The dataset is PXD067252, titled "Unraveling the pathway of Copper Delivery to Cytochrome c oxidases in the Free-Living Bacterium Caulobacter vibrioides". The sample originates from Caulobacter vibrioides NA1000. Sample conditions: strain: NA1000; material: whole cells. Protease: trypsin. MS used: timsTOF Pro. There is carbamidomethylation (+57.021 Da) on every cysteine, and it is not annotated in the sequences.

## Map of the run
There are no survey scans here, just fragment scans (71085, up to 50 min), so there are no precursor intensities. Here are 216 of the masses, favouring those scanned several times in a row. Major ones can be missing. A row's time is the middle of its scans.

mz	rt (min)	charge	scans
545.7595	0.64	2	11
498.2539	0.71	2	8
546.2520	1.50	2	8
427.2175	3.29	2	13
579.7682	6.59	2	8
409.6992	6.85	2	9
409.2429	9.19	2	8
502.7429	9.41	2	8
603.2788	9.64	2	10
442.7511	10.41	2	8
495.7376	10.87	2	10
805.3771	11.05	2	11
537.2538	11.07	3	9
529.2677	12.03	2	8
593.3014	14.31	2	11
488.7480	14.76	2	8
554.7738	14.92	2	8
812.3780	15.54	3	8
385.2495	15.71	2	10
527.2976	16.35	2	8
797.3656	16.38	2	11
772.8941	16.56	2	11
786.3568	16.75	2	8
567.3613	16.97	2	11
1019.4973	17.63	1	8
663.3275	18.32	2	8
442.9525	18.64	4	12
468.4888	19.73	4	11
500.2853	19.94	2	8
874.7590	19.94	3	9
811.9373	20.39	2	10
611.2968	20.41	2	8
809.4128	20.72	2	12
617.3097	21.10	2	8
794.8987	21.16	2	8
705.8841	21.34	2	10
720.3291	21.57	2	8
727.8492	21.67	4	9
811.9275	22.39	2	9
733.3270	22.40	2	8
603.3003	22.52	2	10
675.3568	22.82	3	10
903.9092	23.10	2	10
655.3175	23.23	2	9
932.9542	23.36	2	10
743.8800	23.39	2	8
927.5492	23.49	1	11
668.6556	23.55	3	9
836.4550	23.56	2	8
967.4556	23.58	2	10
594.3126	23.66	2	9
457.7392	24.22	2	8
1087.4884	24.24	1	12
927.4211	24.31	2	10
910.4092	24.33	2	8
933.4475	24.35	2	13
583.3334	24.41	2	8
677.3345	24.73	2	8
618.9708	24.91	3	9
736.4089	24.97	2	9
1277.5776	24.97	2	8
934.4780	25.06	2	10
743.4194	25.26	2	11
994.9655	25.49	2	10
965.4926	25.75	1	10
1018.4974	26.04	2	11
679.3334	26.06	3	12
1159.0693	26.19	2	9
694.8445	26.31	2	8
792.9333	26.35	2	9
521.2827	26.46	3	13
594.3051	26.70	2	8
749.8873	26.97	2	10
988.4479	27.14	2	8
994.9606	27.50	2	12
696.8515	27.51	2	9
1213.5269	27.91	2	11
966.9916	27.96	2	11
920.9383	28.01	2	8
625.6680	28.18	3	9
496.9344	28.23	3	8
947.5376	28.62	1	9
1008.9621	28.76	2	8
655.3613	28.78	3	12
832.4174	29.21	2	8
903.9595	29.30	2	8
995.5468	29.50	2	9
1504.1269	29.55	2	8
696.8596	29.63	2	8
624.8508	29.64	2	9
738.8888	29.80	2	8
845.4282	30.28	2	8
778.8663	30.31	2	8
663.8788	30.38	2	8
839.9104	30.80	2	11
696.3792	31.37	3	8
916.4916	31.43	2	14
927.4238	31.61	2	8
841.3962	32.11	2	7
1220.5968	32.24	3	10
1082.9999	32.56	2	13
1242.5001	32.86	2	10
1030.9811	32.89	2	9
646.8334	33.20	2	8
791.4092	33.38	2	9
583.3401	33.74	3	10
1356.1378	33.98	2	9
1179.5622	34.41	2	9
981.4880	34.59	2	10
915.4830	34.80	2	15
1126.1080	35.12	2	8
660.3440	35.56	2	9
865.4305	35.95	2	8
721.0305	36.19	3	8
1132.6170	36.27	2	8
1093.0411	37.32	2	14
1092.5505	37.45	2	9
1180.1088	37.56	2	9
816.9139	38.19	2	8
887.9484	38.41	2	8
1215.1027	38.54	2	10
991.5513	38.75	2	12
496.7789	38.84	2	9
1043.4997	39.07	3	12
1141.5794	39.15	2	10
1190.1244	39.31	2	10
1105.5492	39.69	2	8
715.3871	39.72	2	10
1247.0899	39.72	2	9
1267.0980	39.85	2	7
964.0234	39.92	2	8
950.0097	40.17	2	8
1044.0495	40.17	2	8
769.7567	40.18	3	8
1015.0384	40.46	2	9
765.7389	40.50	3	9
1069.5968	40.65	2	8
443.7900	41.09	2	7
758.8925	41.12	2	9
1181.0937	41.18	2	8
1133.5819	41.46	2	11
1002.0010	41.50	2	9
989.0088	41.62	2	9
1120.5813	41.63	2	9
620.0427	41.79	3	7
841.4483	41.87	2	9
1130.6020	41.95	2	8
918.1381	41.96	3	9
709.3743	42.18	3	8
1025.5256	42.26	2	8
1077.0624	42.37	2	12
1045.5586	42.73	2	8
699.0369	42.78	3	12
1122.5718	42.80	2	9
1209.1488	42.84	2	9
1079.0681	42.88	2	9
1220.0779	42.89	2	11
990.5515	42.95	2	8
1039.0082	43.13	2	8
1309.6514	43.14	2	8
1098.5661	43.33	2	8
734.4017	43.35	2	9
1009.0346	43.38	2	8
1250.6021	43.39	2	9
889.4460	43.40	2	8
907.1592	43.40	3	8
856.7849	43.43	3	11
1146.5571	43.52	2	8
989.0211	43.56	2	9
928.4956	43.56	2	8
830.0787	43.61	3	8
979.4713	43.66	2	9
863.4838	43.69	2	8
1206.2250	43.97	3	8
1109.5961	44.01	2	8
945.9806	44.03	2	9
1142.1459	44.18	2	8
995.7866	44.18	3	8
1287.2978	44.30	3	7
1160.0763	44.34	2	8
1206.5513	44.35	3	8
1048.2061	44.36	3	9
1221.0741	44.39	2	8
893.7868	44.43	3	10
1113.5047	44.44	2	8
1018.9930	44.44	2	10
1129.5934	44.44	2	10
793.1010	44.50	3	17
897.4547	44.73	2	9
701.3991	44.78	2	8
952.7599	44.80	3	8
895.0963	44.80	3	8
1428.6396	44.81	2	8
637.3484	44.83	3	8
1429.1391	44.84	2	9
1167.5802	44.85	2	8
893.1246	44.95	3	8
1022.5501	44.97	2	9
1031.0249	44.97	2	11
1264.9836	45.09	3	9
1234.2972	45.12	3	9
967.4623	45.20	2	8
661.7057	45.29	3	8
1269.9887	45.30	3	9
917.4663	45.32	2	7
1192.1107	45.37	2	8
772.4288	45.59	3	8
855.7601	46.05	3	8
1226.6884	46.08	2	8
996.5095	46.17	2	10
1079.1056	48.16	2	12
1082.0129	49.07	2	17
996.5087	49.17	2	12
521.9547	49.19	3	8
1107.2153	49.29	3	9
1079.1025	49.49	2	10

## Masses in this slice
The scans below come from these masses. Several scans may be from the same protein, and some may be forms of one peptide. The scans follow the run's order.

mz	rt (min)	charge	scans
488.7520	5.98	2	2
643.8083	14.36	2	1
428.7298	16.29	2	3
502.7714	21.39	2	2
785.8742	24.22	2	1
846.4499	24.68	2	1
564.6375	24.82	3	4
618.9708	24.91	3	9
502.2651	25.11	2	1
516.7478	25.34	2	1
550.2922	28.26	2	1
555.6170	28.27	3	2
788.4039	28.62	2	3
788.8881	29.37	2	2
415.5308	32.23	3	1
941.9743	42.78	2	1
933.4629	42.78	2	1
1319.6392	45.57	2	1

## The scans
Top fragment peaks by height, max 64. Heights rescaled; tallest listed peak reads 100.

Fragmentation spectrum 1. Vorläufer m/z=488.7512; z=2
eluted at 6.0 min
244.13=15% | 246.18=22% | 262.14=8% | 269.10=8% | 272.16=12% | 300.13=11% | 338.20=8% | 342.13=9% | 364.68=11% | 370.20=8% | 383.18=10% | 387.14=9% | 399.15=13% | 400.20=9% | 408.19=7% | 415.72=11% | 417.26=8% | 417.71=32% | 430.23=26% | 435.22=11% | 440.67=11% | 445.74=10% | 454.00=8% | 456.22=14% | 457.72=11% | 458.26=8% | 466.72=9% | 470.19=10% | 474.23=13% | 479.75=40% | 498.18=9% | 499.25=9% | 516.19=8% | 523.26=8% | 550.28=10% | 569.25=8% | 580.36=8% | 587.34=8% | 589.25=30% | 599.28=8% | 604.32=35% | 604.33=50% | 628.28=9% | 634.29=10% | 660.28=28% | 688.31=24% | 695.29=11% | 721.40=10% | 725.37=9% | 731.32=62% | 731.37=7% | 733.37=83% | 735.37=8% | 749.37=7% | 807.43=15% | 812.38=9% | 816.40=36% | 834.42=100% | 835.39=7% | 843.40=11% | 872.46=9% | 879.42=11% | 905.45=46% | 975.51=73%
What it could be:
  AATEDKDVK (near certain, 98%)
Source protein: Signal peptide peptidase A (sppA, A0A0H3C8B4)
Peaks accounted for: 244.13 b3 | 246.18 y2 | 300.13 b6-NH3++ | 417.71 y7++ | 470.19 b5-H2O | 479.75 p-H2O++ | 604.33 y5 | 731.32 b7 | 733.37 y6 | 812.38 b8-H2O | 816.40 y7-H2O | 834.42 y7 | 905.45 y8

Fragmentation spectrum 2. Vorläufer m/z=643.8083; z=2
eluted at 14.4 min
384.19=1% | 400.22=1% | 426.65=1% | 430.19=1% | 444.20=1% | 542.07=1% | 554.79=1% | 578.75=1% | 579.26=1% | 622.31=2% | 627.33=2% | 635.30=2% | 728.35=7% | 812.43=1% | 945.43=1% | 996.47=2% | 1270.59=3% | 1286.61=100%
What it could be:
  ICERPACPQR (toss-up, 60%)
  other (toss-up, 40%)
Source protein: MerR-family transcriptional regulator (CCNA_01840, A0A0H3C8X6), if the peptide is right
Peaks accounted for: 444.20 b7++ | 578.75 y9-NH3++ | 579.26 y9-NH3++ 13C | 635.30 p-NH3++ | 728.35 y6 | 996.47 y8-NH3 | 1286.61 p

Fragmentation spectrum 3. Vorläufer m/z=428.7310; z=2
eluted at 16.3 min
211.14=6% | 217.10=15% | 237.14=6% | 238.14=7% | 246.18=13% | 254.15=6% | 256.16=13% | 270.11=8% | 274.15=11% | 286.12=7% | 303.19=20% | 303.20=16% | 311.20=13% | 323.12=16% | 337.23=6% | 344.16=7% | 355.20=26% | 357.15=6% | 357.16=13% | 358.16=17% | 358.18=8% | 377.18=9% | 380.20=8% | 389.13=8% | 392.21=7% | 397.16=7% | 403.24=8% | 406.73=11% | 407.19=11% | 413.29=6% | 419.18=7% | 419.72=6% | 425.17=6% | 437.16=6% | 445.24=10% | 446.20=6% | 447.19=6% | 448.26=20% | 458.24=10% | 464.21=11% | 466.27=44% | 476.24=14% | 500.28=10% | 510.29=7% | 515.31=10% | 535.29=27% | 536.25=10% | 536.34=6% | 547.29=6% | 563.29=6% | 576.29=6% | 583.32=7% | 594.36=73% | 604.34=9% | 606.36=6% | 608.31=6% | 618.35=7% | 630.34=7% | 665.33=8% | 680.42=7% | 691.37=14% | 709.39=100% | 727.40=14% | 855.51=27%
What it could be:
  FDKYGVK (near certain, 98%)
Source protein: Signal peptide peptidase A (sppA, A0A0H3C8B4)
Peaks accounted for: 246.18 y2 | 303.20 y3 | 355.20 y6++ | 407.19 internal-DKY | 419.72 p-H2O++ | 448.26 y4-H2O | 464.21 internal-DKYG | 466.27 y4 | 536.25 b4-H2O | 594.36 y5 | 691.37 y6-H2O | 709.39 y6

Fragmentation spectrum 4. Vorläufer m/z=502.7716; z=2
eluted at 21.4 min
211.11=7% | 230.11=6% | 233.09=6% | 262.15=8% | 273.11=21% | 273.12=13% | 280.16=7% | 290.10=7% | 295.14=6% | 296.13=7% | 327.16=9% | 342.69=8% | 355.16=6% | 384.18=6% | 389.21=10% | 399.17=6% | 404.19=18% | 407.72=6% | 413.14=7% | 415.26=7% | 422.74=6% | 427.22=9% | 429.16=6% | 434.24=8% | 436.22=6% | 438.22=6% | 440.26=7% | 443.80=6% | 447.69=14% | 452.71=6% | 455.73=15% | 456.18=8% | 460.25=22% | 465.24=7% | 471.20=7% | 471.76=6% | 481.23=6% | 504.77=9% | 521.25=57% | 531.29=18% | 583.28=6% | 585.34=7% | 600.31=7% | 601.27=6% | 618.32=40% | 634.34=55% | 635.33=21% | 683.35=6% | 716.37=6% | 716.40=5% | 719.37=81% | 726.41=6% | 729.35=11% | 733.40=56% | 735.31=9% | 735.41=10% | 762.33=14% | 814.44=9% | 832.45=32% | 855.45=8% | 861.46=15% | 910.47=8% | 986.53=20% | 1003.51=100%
What it could be:
  TALTSAAVDR (near certain, 99%)
Source protein: Signal peptide peptidase A (sppA, A0A0H3C8B4)
Peaks accounted for: 230.11 internal-SAA | 273.12 y2-NH3 | 389.21 y3 | 407.72 y8-H2O++ | 460.25 y4 | 531.29 y5 | 600.31 y6-H2O | 618.32 y6 | 719.37 y7 | 814.44 y8-H2O | 832.45 y8
Probably mixed in: SGQVICVSR (2+), giving 262.15 y2 | 521.25 y4 | 634.34 y5 | 733.40 y6 | 861.46 y7

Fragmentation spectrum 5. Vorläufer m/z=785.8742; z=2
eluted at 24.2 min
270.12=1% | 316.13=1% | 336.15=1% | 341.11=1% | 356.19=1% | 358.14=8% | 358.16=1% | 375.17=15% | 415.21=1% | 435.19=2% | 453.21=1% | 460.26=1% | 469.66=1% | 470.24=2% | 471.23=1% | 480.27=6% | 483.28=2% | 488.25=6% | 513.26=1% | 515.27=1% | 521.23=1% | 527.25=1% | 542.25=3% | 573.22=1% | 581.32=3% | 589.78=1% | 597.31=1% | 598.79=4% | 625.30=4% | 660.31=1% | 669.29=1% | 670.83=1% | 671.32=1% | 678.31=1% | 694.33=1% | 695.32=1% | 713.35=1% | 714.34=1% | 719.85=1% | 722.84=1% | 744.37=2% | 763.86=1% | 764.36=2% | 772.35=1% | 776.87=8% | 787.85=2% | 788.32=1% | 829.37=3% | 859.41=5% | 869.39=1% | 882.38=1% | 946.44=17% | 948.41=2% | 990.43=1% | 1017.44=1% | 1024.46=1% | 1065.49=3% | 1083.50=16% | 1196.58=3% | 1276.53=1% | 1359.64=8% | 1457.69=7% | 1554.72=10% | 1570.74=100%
What it could be:
  NPYLHSDYTPAHR (near certain, 99%)
Source protein: Signal peptide peptidase A (sppA, A0A0H3C8B4)
Peaks accounted for: 358.14 b3-NH3 | 375.17 b3 | 460.26 a4 | 470.24 b4-H2O | 471.23 b4-NH3 | 480.27 y4 | 488.25 b4 | 542.25 y9++ | 581.32 y5 | 589.78 y10-H2O++ | 597.31 a5 | 598.79 y10++ | 625.30 b5 | 671.32 y11-H2O++ | 694.33 b6-H2O | 695.32 b6-NH3 | 719.85 y12-H2O++ | 744.37 y6 | 776.87 p-H2O++ | 859.41 y7 | 946.44 y8 | 990.43 b8 | 1065.49 y9-H2O | 1083.50 y9 | 1196.58 y10 | 1359.64 y11 | 1570.74 p

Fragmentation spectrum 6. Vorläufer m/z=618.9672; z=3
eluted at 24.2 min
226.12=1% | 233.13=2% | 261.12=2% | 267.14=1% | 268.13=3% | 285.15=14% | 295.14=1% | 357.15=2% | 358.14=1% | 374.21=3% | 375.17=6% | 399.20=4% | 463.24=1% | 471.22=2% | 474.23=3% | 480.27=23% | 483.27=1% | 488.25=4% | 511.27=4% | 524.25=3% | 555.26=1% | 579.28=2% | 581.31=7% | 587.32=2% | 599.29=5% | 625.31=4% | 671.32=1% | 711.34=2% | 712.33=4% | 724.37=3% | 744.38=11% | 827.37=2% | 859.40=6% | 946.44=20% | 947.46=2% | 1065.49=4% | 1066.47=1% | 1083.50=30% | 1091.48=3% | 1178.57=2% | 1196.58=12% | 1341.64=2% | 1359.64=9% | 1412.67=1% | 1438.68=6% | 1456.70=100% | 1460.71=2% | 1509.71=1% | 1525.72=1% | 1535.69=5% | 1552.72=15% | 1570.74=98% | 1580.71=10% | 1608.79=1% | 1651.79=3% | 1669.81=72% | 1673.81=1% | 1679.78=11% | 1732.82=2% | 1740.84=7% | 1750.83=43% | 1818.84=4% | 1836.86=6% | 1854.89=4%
Relative to scan 5, the neutral mass is about 284.15 Da heavier. The peaks in common include that scan's y4, y5, y6, y7, y8, y9, y10 and y11.
What it could be:
  NAVNPYLHSDYTPAHR (near certain, 99%)
Source protein: Signal peptide peptidase A (sppA, A0A0H3C8B4)
Peaks accounted for: 261.12 internal-PY | 267.14 b3-H2O | 268.13 b3-NH3 | 285.15 b3 | 374.21 internal-PYL | 375.17 internal-NPY | 399.20 b4 | 463.24 y4-NH3 | 474.23 internal-VNPY | 480.27 y4 | 488.25 internal-NPYL | 511.27 internal-PYLH | 524.25 y13+++ | 581.31 y5 | 671.32 y11-H2O++ | 744.38 y6 | 859.40 y7 | 946.44 y8 | 1065.49 y9-H2O | 1066.47 y9-NH3 | 1083.50 y9 | 1178.57 y10-H2O | 1196.58 y10 | 1341.64 y11-H2O | 1359.64 y11 | 1438.68 y12-H2O | 1456.70 y12 | 1525.72 b14-H2O | 1552.72 y13-H2O | 1570.74 y13 | 1651.79 y14-H2O | 1669.81 y14 | 1740.84 y15 | 1854.89 p

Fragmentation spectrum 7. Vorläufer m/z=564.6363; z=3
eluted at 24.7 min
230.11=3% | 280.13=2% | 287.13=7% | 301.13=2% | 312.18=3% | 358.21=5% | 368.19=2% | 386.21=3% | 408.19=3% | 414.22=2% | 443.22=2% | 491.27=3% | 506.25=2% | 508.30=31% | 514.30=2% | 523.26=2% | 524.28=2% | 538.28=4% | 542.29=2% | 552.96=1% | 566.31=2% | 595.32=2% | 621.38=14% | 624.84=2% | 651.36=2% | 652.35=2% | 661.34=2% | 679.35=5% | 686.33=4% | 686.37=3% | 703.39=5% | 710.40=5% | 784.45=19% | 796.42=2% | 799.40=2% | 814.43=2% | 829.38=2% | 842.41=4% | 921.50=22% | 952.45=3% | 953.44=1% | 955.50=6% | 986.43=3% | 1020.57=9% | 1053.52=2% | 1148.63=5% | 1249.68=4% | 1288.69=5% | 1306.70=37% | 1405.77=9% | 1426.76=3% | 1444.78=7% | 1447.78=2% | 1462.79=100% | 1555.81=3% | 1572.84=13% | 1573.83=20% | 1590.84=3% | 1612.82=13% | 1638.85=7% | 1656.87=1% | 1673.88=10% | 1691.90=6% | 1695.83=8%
What it could be:
  TQGVGTQVHYIPVHR (near certain, 99%)
Source protein: WecE-family cell wall biogenesis enzyme (CCNA_00234, A0A0H3C5G4)
Peaks accounted for: 230.11 b2 | 287.13 b3 | 301.13 internal-HY | 312.18 y2 | 358.21 a4 | 386.21 b4 | 414.22 internal-HYI | 443.22 b5 | 491.27 y4-NH3 | 508.30 y4 | 566.31 y9-NH3++ | 621.38 y5 | 703.39 y12++ | 784.45 y6 | 921.50 y7 | 1020.57 y8 | 1053.52 b10-H2O | 1148.63 y9 | 1249.68 y10 | 1288.69 y11-H2O | 1306.70 y11 | 1405.77 y12 | 1444.78 y13-H2O | 1462.79 y13 | 1572.84 y14-H2O | 1573.83 y14-NH3 | 1590.84 y14 | 1691.90 p

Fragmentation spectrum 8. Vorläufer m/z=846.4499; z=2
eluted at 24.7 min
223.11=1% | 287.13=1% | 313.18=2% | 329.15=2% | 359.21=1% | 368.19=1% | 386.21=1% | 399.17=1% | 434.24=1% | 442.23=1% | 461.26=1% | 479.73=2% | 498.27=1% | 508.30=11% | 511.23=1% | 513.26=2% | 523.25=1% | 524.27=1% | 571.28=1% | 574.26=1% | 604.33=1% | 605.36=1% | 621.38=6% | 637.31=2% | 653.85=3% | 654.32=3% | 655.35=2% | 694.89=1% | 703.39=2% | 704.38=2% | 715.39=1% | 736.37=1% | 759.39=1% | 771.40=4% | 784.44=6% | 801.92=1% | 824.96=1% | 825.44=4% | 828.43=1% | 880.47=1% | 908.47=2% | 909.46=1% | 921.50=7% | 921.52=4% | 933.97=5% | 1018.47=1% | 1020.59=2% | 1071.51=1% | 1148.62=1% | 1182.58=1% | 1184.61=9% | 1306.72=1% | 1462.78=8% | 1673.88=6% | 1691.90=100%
Same neutral mass as scan 7, at another charge and at about the same time. Shared peaks include scan 7's y5, y6, y7, y8, y9, y11, y12++ and y13.
What it could be:
  TQGVGTQVHYIPVHR (near certain, 99%)
Source protein: WecE-family cell wall biogenesis enzyme (CCNA_00234, A0A0H3C5G4)
Peaks accounted for: 287.13 b3 | 368.19 b4-H2O | 386.21 b4 | 461.26 y7++ | 508.30 y4 | 621.38 y5 | 653.85 y11++ | 654.32 b7-H2O | 694.89 y12-NH3++ | 703.39 y12++ | 759.39 b14++ | 771.40 b8 | 784.44 y6 | 908.47 b9 | 921.50 y7 | 1020.59 y8 | 1071.51 b10 | 1148.62 y9 | 1184.61 b11 | 1306.72 y11 | 1462.78 y13 | 1691.90 p

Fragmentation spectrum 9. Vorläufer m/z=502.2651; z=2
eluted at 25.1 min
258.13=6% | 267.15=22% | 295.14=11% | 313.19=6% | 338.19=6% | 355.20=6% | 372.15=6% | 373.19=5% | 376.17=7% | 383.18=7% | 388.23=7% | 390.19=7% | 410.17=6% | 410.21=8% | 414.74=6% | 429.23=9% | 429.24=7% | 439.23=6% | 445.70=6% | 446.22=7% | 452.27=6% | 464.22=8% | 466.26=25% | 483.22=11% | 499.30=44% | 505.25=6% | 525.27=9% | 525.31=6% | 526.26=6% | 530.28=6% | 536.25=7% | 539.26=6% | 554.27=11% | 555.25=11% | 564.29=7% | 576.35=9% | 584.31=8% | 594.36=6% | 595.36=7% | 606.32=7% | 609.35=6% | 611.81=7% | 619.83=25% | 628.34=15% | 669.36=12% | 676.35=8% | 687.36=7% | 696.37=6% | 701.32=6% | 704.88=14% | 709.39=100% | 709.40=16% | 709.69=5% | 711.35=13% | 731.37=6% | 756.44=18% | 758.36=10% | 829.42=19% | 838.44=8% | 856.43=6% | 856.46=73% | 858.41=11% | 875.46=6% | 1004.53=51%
Compared with scan 3, the neutral mass is about 147.07 Da heavier. Recurring here: scan 3's y4, y5, y6 and y6++.
What it could be:
  FFDKYGVK (near certain, 99%)
Source protein: Signal peptide peptidase A (sppA, A0A0H3C8B4)
Peaks accounted for: 267.15 a2 | 295.14 b2 | 355.20 y6++ | 410.17 b3 | 466.26 y4 | 594.36 y5 | 701.32 b5 | 709.39 y6 | 758.36 b6 | 838.44 y7-H2O | 856.46 y7

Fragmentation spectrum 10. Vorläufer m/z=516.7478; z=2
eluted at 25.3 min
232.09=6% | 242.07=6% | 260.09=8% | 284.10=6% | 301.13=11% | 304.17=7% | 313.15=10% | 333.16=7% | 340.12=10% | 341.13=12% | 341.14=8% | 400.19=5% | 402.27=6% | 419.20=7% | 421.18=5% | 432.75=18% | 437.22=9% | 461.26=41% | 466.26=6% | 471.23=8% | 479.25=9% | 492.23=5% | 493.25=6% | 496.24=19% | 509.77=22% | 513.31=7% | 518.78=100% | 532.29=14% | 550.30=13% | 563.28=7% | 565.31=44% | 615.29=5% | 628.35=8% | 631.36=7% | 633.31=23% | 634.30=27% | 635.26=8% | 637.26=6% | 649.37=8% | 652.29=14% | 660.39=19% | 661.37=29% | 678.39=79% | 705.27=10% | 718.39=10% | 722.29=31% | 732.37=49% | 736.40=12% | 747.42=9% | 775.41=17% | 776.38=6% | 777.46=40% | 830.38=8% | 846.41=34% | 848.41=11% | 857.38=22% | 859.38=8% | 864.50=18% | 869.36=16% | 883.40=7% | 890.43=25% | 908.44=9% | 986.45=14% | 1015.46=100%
What it could be:
  WNVHDSFK (near certain, 99%)
Source protein: MerR-family transcriptional regulator (CCNA_01840, A0A0H3C8X6)
Peaks accounted for: 284.10 b2-NH3 | 301.13 b2 | 400.19 b3 | 496.24 y4 | 615.29 y5-H2O | 633.31 y5 | 635.26 b5-NH3 | 652.29 b5 | 722.29 b6-NH3 | 732.37 y6 | 846.41 y7 | 869.36 b7-NH3

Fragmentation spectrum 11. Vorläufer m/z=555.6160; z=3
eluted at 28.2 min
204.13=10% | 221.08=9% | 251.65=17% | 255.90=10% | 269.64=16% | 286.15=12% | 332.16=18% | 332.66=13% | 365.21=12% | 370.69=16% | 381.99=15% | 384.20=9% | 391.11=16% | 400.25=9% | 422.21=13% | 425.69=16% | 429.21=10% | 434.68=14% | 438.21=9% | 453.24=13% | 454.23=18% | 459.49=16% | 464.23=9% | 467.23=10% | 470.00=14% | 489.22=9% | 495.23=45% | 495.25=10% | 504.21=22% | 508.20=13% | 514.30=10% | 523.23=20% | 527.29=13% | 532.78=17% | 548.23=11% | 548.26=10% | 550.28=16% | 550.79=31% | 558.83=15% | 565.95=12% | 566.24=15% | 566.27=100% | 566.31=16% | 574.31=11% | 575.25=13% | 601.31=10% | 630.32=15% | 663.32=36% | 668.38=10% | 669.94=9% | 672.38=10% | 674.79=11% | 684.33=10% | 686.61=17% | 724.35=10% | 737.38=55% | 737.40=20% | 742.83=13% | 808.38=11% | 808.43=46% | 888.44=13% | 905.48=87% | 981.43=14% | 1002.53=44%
What it could be:
  AASHQAPPPAGFDLTGK (very likely, 90%)
Source protein: Uncharacterized protein (CCNA_03673, A0A0H3CFL5)
Peaks accounted for: 204.13 y2 | 332.16 b7++ | 429.21 b9++ | 453.24 y9++ | 467.23 a5 | 495.23 b5 | 548.26 b6-H2O | 566.27 b6 | 663.32 b7 | 737.38 y7 | 808.43 y8 | 888.44 y9-NH3 | 905.48 y9 | 1002.53 y10

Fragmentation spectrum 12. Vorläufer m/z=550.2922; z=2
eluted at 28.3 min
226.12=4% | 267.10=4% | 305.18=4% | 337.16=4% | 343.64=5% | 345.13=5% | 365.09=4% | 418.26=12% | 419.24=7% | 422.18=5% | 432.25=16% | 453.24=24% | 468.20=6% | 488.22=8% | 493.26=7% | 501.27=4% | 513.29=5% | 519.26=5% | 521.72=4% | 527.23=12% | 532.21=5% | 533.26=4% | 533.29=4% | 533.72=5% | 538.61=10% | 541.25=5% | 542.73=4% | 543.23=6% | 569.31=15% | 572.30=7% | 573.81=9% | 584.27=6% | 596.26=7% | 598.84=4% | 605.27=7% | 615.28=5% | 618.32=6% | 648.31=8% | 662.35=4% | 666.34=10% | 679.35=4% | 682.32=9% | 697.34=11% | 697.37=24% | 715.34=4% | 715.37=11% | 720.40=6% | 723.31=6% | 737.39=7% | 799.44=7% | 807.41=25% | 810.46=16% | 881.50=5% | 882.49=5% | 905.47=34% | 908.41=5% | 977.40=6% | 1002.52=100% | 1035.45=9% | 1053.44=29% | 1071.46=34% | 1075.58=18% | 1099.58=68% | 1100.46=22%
Against scan 11, this peptide measures about 565.26 Da lighter. The peaks in common include scan 11's y7, y9, y9++ and y10.
What it could be:
  PPPAGFDLTGK (near certain, 99%)
Source protein: Uncharacterized protein (CCNA_03673, A0A0H3CFL5)
Peaks accounted for: 226.12 internal-PAG | 305.18 y3 | 418.26 y4 | 453.24 y9++ | 493.26 y10-NH3++ | 533.29 y5 | 662.35 y6-H2O | 682.32 b7 | 737.39 y7 | 905.47 y9 | 1002.52 y10 | 1099.58 p

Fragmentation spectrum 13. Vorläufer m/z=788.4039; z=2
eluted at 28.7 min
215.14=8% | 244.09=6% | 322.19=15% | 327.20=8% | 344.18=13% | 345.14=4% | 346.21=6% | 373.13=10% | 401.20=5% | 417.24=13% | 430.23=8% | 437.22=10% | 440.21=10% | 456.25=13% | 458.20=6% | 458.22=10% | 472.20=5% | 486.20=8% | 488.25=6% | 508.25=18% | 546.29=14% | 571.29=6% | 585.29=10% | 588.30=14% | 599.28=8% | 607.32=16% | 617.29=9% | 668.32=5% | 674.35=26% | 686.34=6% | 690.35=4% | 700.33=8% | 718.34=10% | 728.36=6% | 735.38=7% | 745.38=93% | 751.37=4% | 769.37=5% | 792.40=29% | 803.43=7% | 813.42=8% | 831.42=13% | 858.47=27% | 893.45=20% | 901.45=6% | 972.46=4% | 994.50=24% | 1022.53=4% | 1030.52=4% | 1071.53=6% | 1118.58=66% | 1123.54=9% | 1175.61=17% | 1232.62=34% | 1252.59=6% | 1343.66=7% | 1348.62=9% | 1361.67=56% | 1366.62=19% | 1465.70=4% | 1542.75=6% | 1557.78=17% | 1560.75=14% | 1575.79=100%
What it could be:
  TLEGGPYIAQEAQAK (near certain, 99%)
Source protein: Signal peptide peptidase A (sppA, A0A0H3C8B4)
Peaks accounted for: 215.14 b2 | 244.09 internal-EGG | 344.18 b3 | 346.21 y3 | 401.20 b4 | 417.24 y4 | 430.23 a5 | 440.21 b5-H2O | 458.22 b5 | 546.29 y5 | 588.30 y11++ | 674.35 y6 | 690.35 a7 | 700.33 b7-H2O | 718.34 b7 | 728.36 y7-NH3 | 745.38 y7 | 803.43 a8 | 813.42 b8-H2O | 831.42 b8 | 858.47 y8 | 1030.52 b10 | 1118.58 y10 | 1175.61 y11 | 1232.62 y12 | 1343.66 y13-H2O | 1361.67 y13 | 1575.79 p

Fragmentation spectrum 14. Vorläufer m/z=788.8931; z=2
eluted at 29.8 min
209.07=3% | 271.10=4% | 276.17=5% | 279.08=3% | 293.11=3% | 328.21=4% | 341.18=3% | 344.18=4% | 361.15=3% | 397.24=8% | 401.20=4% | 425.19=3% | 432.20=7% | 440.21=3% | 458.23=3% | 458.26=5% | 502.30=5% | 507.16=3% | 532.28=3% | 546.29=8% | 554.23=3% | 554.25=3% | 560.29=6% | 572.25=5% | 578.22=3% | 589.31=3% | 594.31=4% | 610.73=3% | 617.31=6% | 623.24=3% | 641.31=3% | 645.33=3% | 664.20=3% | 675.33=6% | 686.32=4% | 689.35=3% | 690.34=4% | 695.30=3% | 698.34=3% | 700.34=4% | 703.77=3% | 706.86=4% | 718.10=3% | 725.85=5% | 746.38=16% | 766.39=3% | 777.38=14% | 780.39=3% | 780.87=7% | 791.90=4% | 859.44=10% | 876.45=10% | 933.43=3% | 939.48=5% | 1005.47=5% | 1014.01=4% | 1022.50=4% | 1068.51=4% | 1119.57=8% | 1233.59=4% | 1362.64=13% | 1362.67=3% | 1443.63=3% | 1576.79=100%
Relative to scan 13, the neutral mass is about 0.98 Da heavier. Recurring here: scan 13's b3, b4, b5 and y5. Shifted by that mass: scan 13's y6 to 675.33, y7 to 746.38, y8 to 859.44, y10 to 1119.57, y13 to 1362.64.
What it could be:
  TLEGGPYIAQ[Deamidated]EAQAK (near certain, 98%)
Source protein: Signal peptide peptidase A (sppA, A0A0H3C8B4)
Peaks accounted for: 344.18 b3 | 401.20 b4 | 440.21 b5-H2O | 458.23 b5 | 546.29 y5 | 560.29 y10++ | 617.31 y12++ | 675.33 y6 | 700.34 b7-H2O | 746.38 y7 | 780.39 p-NH3++ | 859.44 y8 | 1005.47 y9-NH3 | 1022.50 y9 | 1119.57 y10 | 1362.64 y13 | 1576.79 p

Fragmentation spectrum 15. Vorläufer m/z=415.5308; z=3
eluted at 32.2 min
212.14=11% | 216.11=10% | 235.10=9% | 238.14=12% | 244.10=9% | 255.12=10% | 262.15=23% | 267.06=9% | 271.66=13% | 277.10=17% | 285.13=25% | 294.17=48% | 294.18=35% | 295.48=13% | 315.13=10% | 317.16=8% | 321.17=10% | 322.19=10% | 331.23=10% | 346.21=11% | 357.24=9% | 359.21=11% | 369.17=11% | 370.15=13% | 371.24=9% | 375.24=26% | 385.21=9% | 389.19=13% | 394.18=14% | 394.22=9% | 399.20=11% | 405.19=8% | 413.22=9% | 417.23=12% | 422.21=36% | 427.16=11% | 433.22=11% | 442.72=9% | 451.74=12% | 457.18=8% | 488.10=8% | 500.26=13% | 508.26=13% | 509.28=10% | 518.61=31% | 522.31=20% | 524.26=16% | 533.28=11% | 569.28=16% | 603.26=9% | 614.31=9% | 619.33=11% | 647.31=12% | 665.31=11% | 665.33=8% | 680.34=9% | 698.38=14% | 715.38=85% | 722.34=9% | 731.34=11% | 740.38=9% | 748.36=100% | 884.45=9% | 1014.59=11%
What it could be: unassigned

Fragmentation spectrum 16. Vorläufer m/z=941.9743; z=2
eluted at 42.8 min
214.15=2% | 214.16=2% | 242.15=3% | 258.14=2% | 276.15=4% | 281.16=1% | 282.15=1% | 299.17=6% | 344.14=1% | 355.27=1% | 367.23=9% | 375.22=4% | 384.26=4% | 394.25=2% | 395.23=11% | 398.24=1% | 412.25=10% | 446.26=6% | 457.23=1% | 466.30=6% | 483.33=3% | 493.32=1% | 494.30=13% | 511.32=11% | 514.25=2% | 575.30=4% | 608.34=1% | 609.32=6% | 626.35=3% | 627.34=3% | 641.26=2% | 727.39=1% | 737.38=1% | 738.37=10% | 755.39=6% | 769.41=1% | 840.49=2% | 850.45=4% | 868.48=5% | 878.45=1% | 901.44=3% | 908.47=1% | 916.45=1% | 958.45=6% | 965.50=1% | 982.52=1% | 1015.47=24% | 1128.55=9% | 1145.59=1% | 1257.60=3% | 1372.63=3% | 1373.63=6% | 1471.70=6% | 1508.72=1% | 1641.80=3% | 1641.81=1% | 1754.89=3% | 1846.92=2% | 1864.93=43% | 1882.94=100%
What it could be:
  QLGLVDELGGYYEAVEK (near certain, 99%)
Source protein: Signal peptide peptidase A (sppA, A0A0H3C8B4)
Peaks accounted for: 214.15 a2 | 242.15 b2 | 258.14 y2-H2O | 276.15 y2 | 281.16 b3-H2O | 282.15 b3-NH3 | 299.17 b3 | 344.14 internal-VDE | 375.22 y3 | 384.26 a4 | 394.25 b4-H2O | 395.23 b4-NH3 | 412.25 b4 | 446.26 y4 | 457.23 internal-LVDE | 483.33 a5 | 493.32 b5-H2O | 494.30 b5-NH3 | 511.32 b5 | 575.30 y5 | 608.34 b6-H2O | 609.32 b6-NH3 | 626.35 b6 | 727.39 a7 | 737.38 b7-H2O | 738.37 y6 | 755.39 b7 | 840.49 a8 | 868.48 b8 | 901.44 y7 | 908.47 b9-NH3 | 958.45 y8 | 965.50 b10-NH3 | 982.52 b10 | 1015.47 y9 | 1128.55 y10 | 1145.59 b11 | 1257.60 y11 | 1372.63 y12 | 1471.70 y13 | 1508.72 b14 | 1641.80 y15 | 1754.89 y16 | 1882.94 p

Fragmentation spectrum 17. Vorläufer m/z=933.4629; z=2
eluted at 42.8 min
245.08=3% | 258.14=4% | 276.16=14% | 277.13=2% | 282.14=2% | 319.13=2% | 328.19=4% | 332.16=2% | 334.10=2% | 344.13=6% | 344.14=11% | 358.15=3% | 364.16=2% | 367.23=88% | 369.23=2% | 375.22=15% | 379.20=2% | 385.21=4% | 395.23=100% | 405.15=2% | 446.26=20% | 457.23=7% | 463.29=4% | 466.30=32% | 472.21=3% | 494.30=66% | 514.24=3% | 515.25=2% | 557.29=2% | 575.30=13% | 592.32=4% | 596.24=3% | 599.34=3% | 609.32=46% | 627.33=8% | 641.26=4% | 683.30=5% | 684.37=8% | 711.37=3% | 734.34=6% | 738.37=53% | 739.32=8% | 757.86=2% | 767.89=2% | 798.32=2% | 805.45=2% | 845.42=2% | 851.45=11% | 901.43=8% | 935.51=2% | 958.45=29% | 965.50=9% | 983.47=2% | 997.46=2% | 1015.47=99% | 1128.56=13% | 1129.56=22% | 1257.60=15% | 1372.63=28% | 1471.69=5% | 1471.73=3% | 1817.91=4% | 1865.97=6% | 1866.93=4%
Relative to scan 16, the neutral mass is about 17.02 Da lighter. Recurring here: that scan's y4, y5, y7, y8, y9, y11, y12 and y13. Shifted by that mass: scan 16's b3 to 282.14, b4 to 395.23, b5 to 494.30, b6 to 609.32, b7 to 738.37.
What it could be:
  [Gln->pyro-Glu]-QLGLVDELGGYYEAVEK (near certain, 99%)
Source protein: Signal peptide peptidase A (sppA, A0A0H3C8B4)
Peaks accounted for: 245.08 internal-DE | 258.14 y2-H2O | 276.16 y2 | 282.14 b3 | 328.19 internal-LVD | 367.23 a4 | 375.22 y3 | 395.23 b4 | 446.26 y4 | 457.23 internal-LVDE | 466.30 a5 | 494.30 b5 | 557.29 y5-H2O | 575.30 y5 | 609.32 b6 | 738.37 b7 | 851.45 b8 | 901.43 y7 | 958.45 y8 | 965.50 b10 | 997.46 y9-H2O | 1015.47 y9 | 1128.56 b11 | 1257.60 y11 | 1372.63 y12 | 1471.69 y13

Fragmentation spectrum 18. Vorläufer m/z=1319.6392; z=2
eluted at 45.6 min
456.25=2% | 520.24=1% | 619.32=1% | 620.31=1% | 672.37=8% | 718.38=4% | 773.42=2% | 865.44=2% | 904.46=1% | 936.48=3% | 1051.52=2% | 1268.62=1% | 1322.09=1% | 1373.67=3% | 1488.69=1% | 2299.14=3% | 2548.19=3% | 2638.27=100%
What it could be:
  YVGAEVVFADVDPDSGLMTPDTLAR (very likely, 90%)
Source protein: WecE-family cell wall biogenesis enzyme (CCNA_00234, A0A0H3C5G4)
Peaks accounted for: 520.24 b5 | 619.32 b6 | 672.37 y6 | 718.38 b7 | 773.42 y7 | 865.44 b8 | 904.46 y8 | 936.48 b9 | 1051.52 b10 | 1373.67 y13 | 1488.69 y14 | 2638.27 p

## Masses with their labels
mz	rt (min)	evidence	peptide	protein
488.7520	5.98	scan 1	AATEDKDVK	sppA
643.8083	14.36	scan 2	ICERPACPQR (uncertain)	MerR-family transcriptional regulator (A0A0H3C8X6), if the peptide is right
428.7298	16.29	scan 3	FDKYGVK	sppA
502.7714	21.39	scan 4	TALTSAAVDR	sppA
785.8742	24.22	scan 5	NPYLHSDYTPAHR	sppA
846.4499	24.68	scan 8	TQGVGTQVHYIPVHR	WecE-family cell wall biogenesis enzyme (A0A0H3C5G4)
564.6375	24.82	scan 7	TQGVGTQVHYIPVHR	WecE-family cell wall biogenesis enzyme (A0A0H3C5G4)
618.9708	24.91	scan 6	NAVNPYLHSDYTPAHR	sppA
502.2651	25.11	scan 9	FFDKYGVK	sppA
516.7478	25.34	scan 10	WNVHDSFK	MerR-family transcriptional regulator (A0A0H3C8X6)
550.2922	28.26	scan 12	PPPAGFDLTGK	Uncharacterized protein (A0A0H3CFL5)
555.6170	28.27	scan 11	AASHQAPPPAGFDLTGK	Uncharacterized protein (A0A0H3CFL5)
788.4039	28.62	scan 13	TLEGGPYIAQEAQAK	sppA
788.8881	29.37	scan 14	TLEGGPYIAQ[Deamidated]EAQAK	sppA
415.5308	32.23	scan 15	unlabelled	-
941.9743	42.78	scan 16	QLGLVDELGGYYEAVEK	sppA
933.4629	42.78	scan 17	[Gln->pyro-Glu]-QLGLVDELGGYYEAVEK	sppA
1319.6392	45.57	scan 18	YVGAEVVFADVDPDSGLMTPDTLAR	WecE-family cell wall biogenesis enzyme (A0A0H3C5G4)

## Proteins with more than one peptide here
- Scans 1, 3, 4, 5, 6, 9, 13, 14, 16 and 17: 8 peptides of Signal peptide peptidase A (sppA, A0A0H3C8B4). These scans cover residues 172-179, 190-205, 218-227, 237-251, 335-343 and 498-514 of its 594 residues.
- Scans 7, 8 and 18: 2 peptides of WecE-family cell wall biogenesis enzyme (CCNA_00234, A0A0H3C5G4). These scans cover residues 93-117 and 323-337 of its 386 residues.
- Scans 11 and 12: 2 peptides of Uncharacterized protein (CCNA_03673, A0A0H3CFL5). These scans cover residues 72-88 of its 133 residues.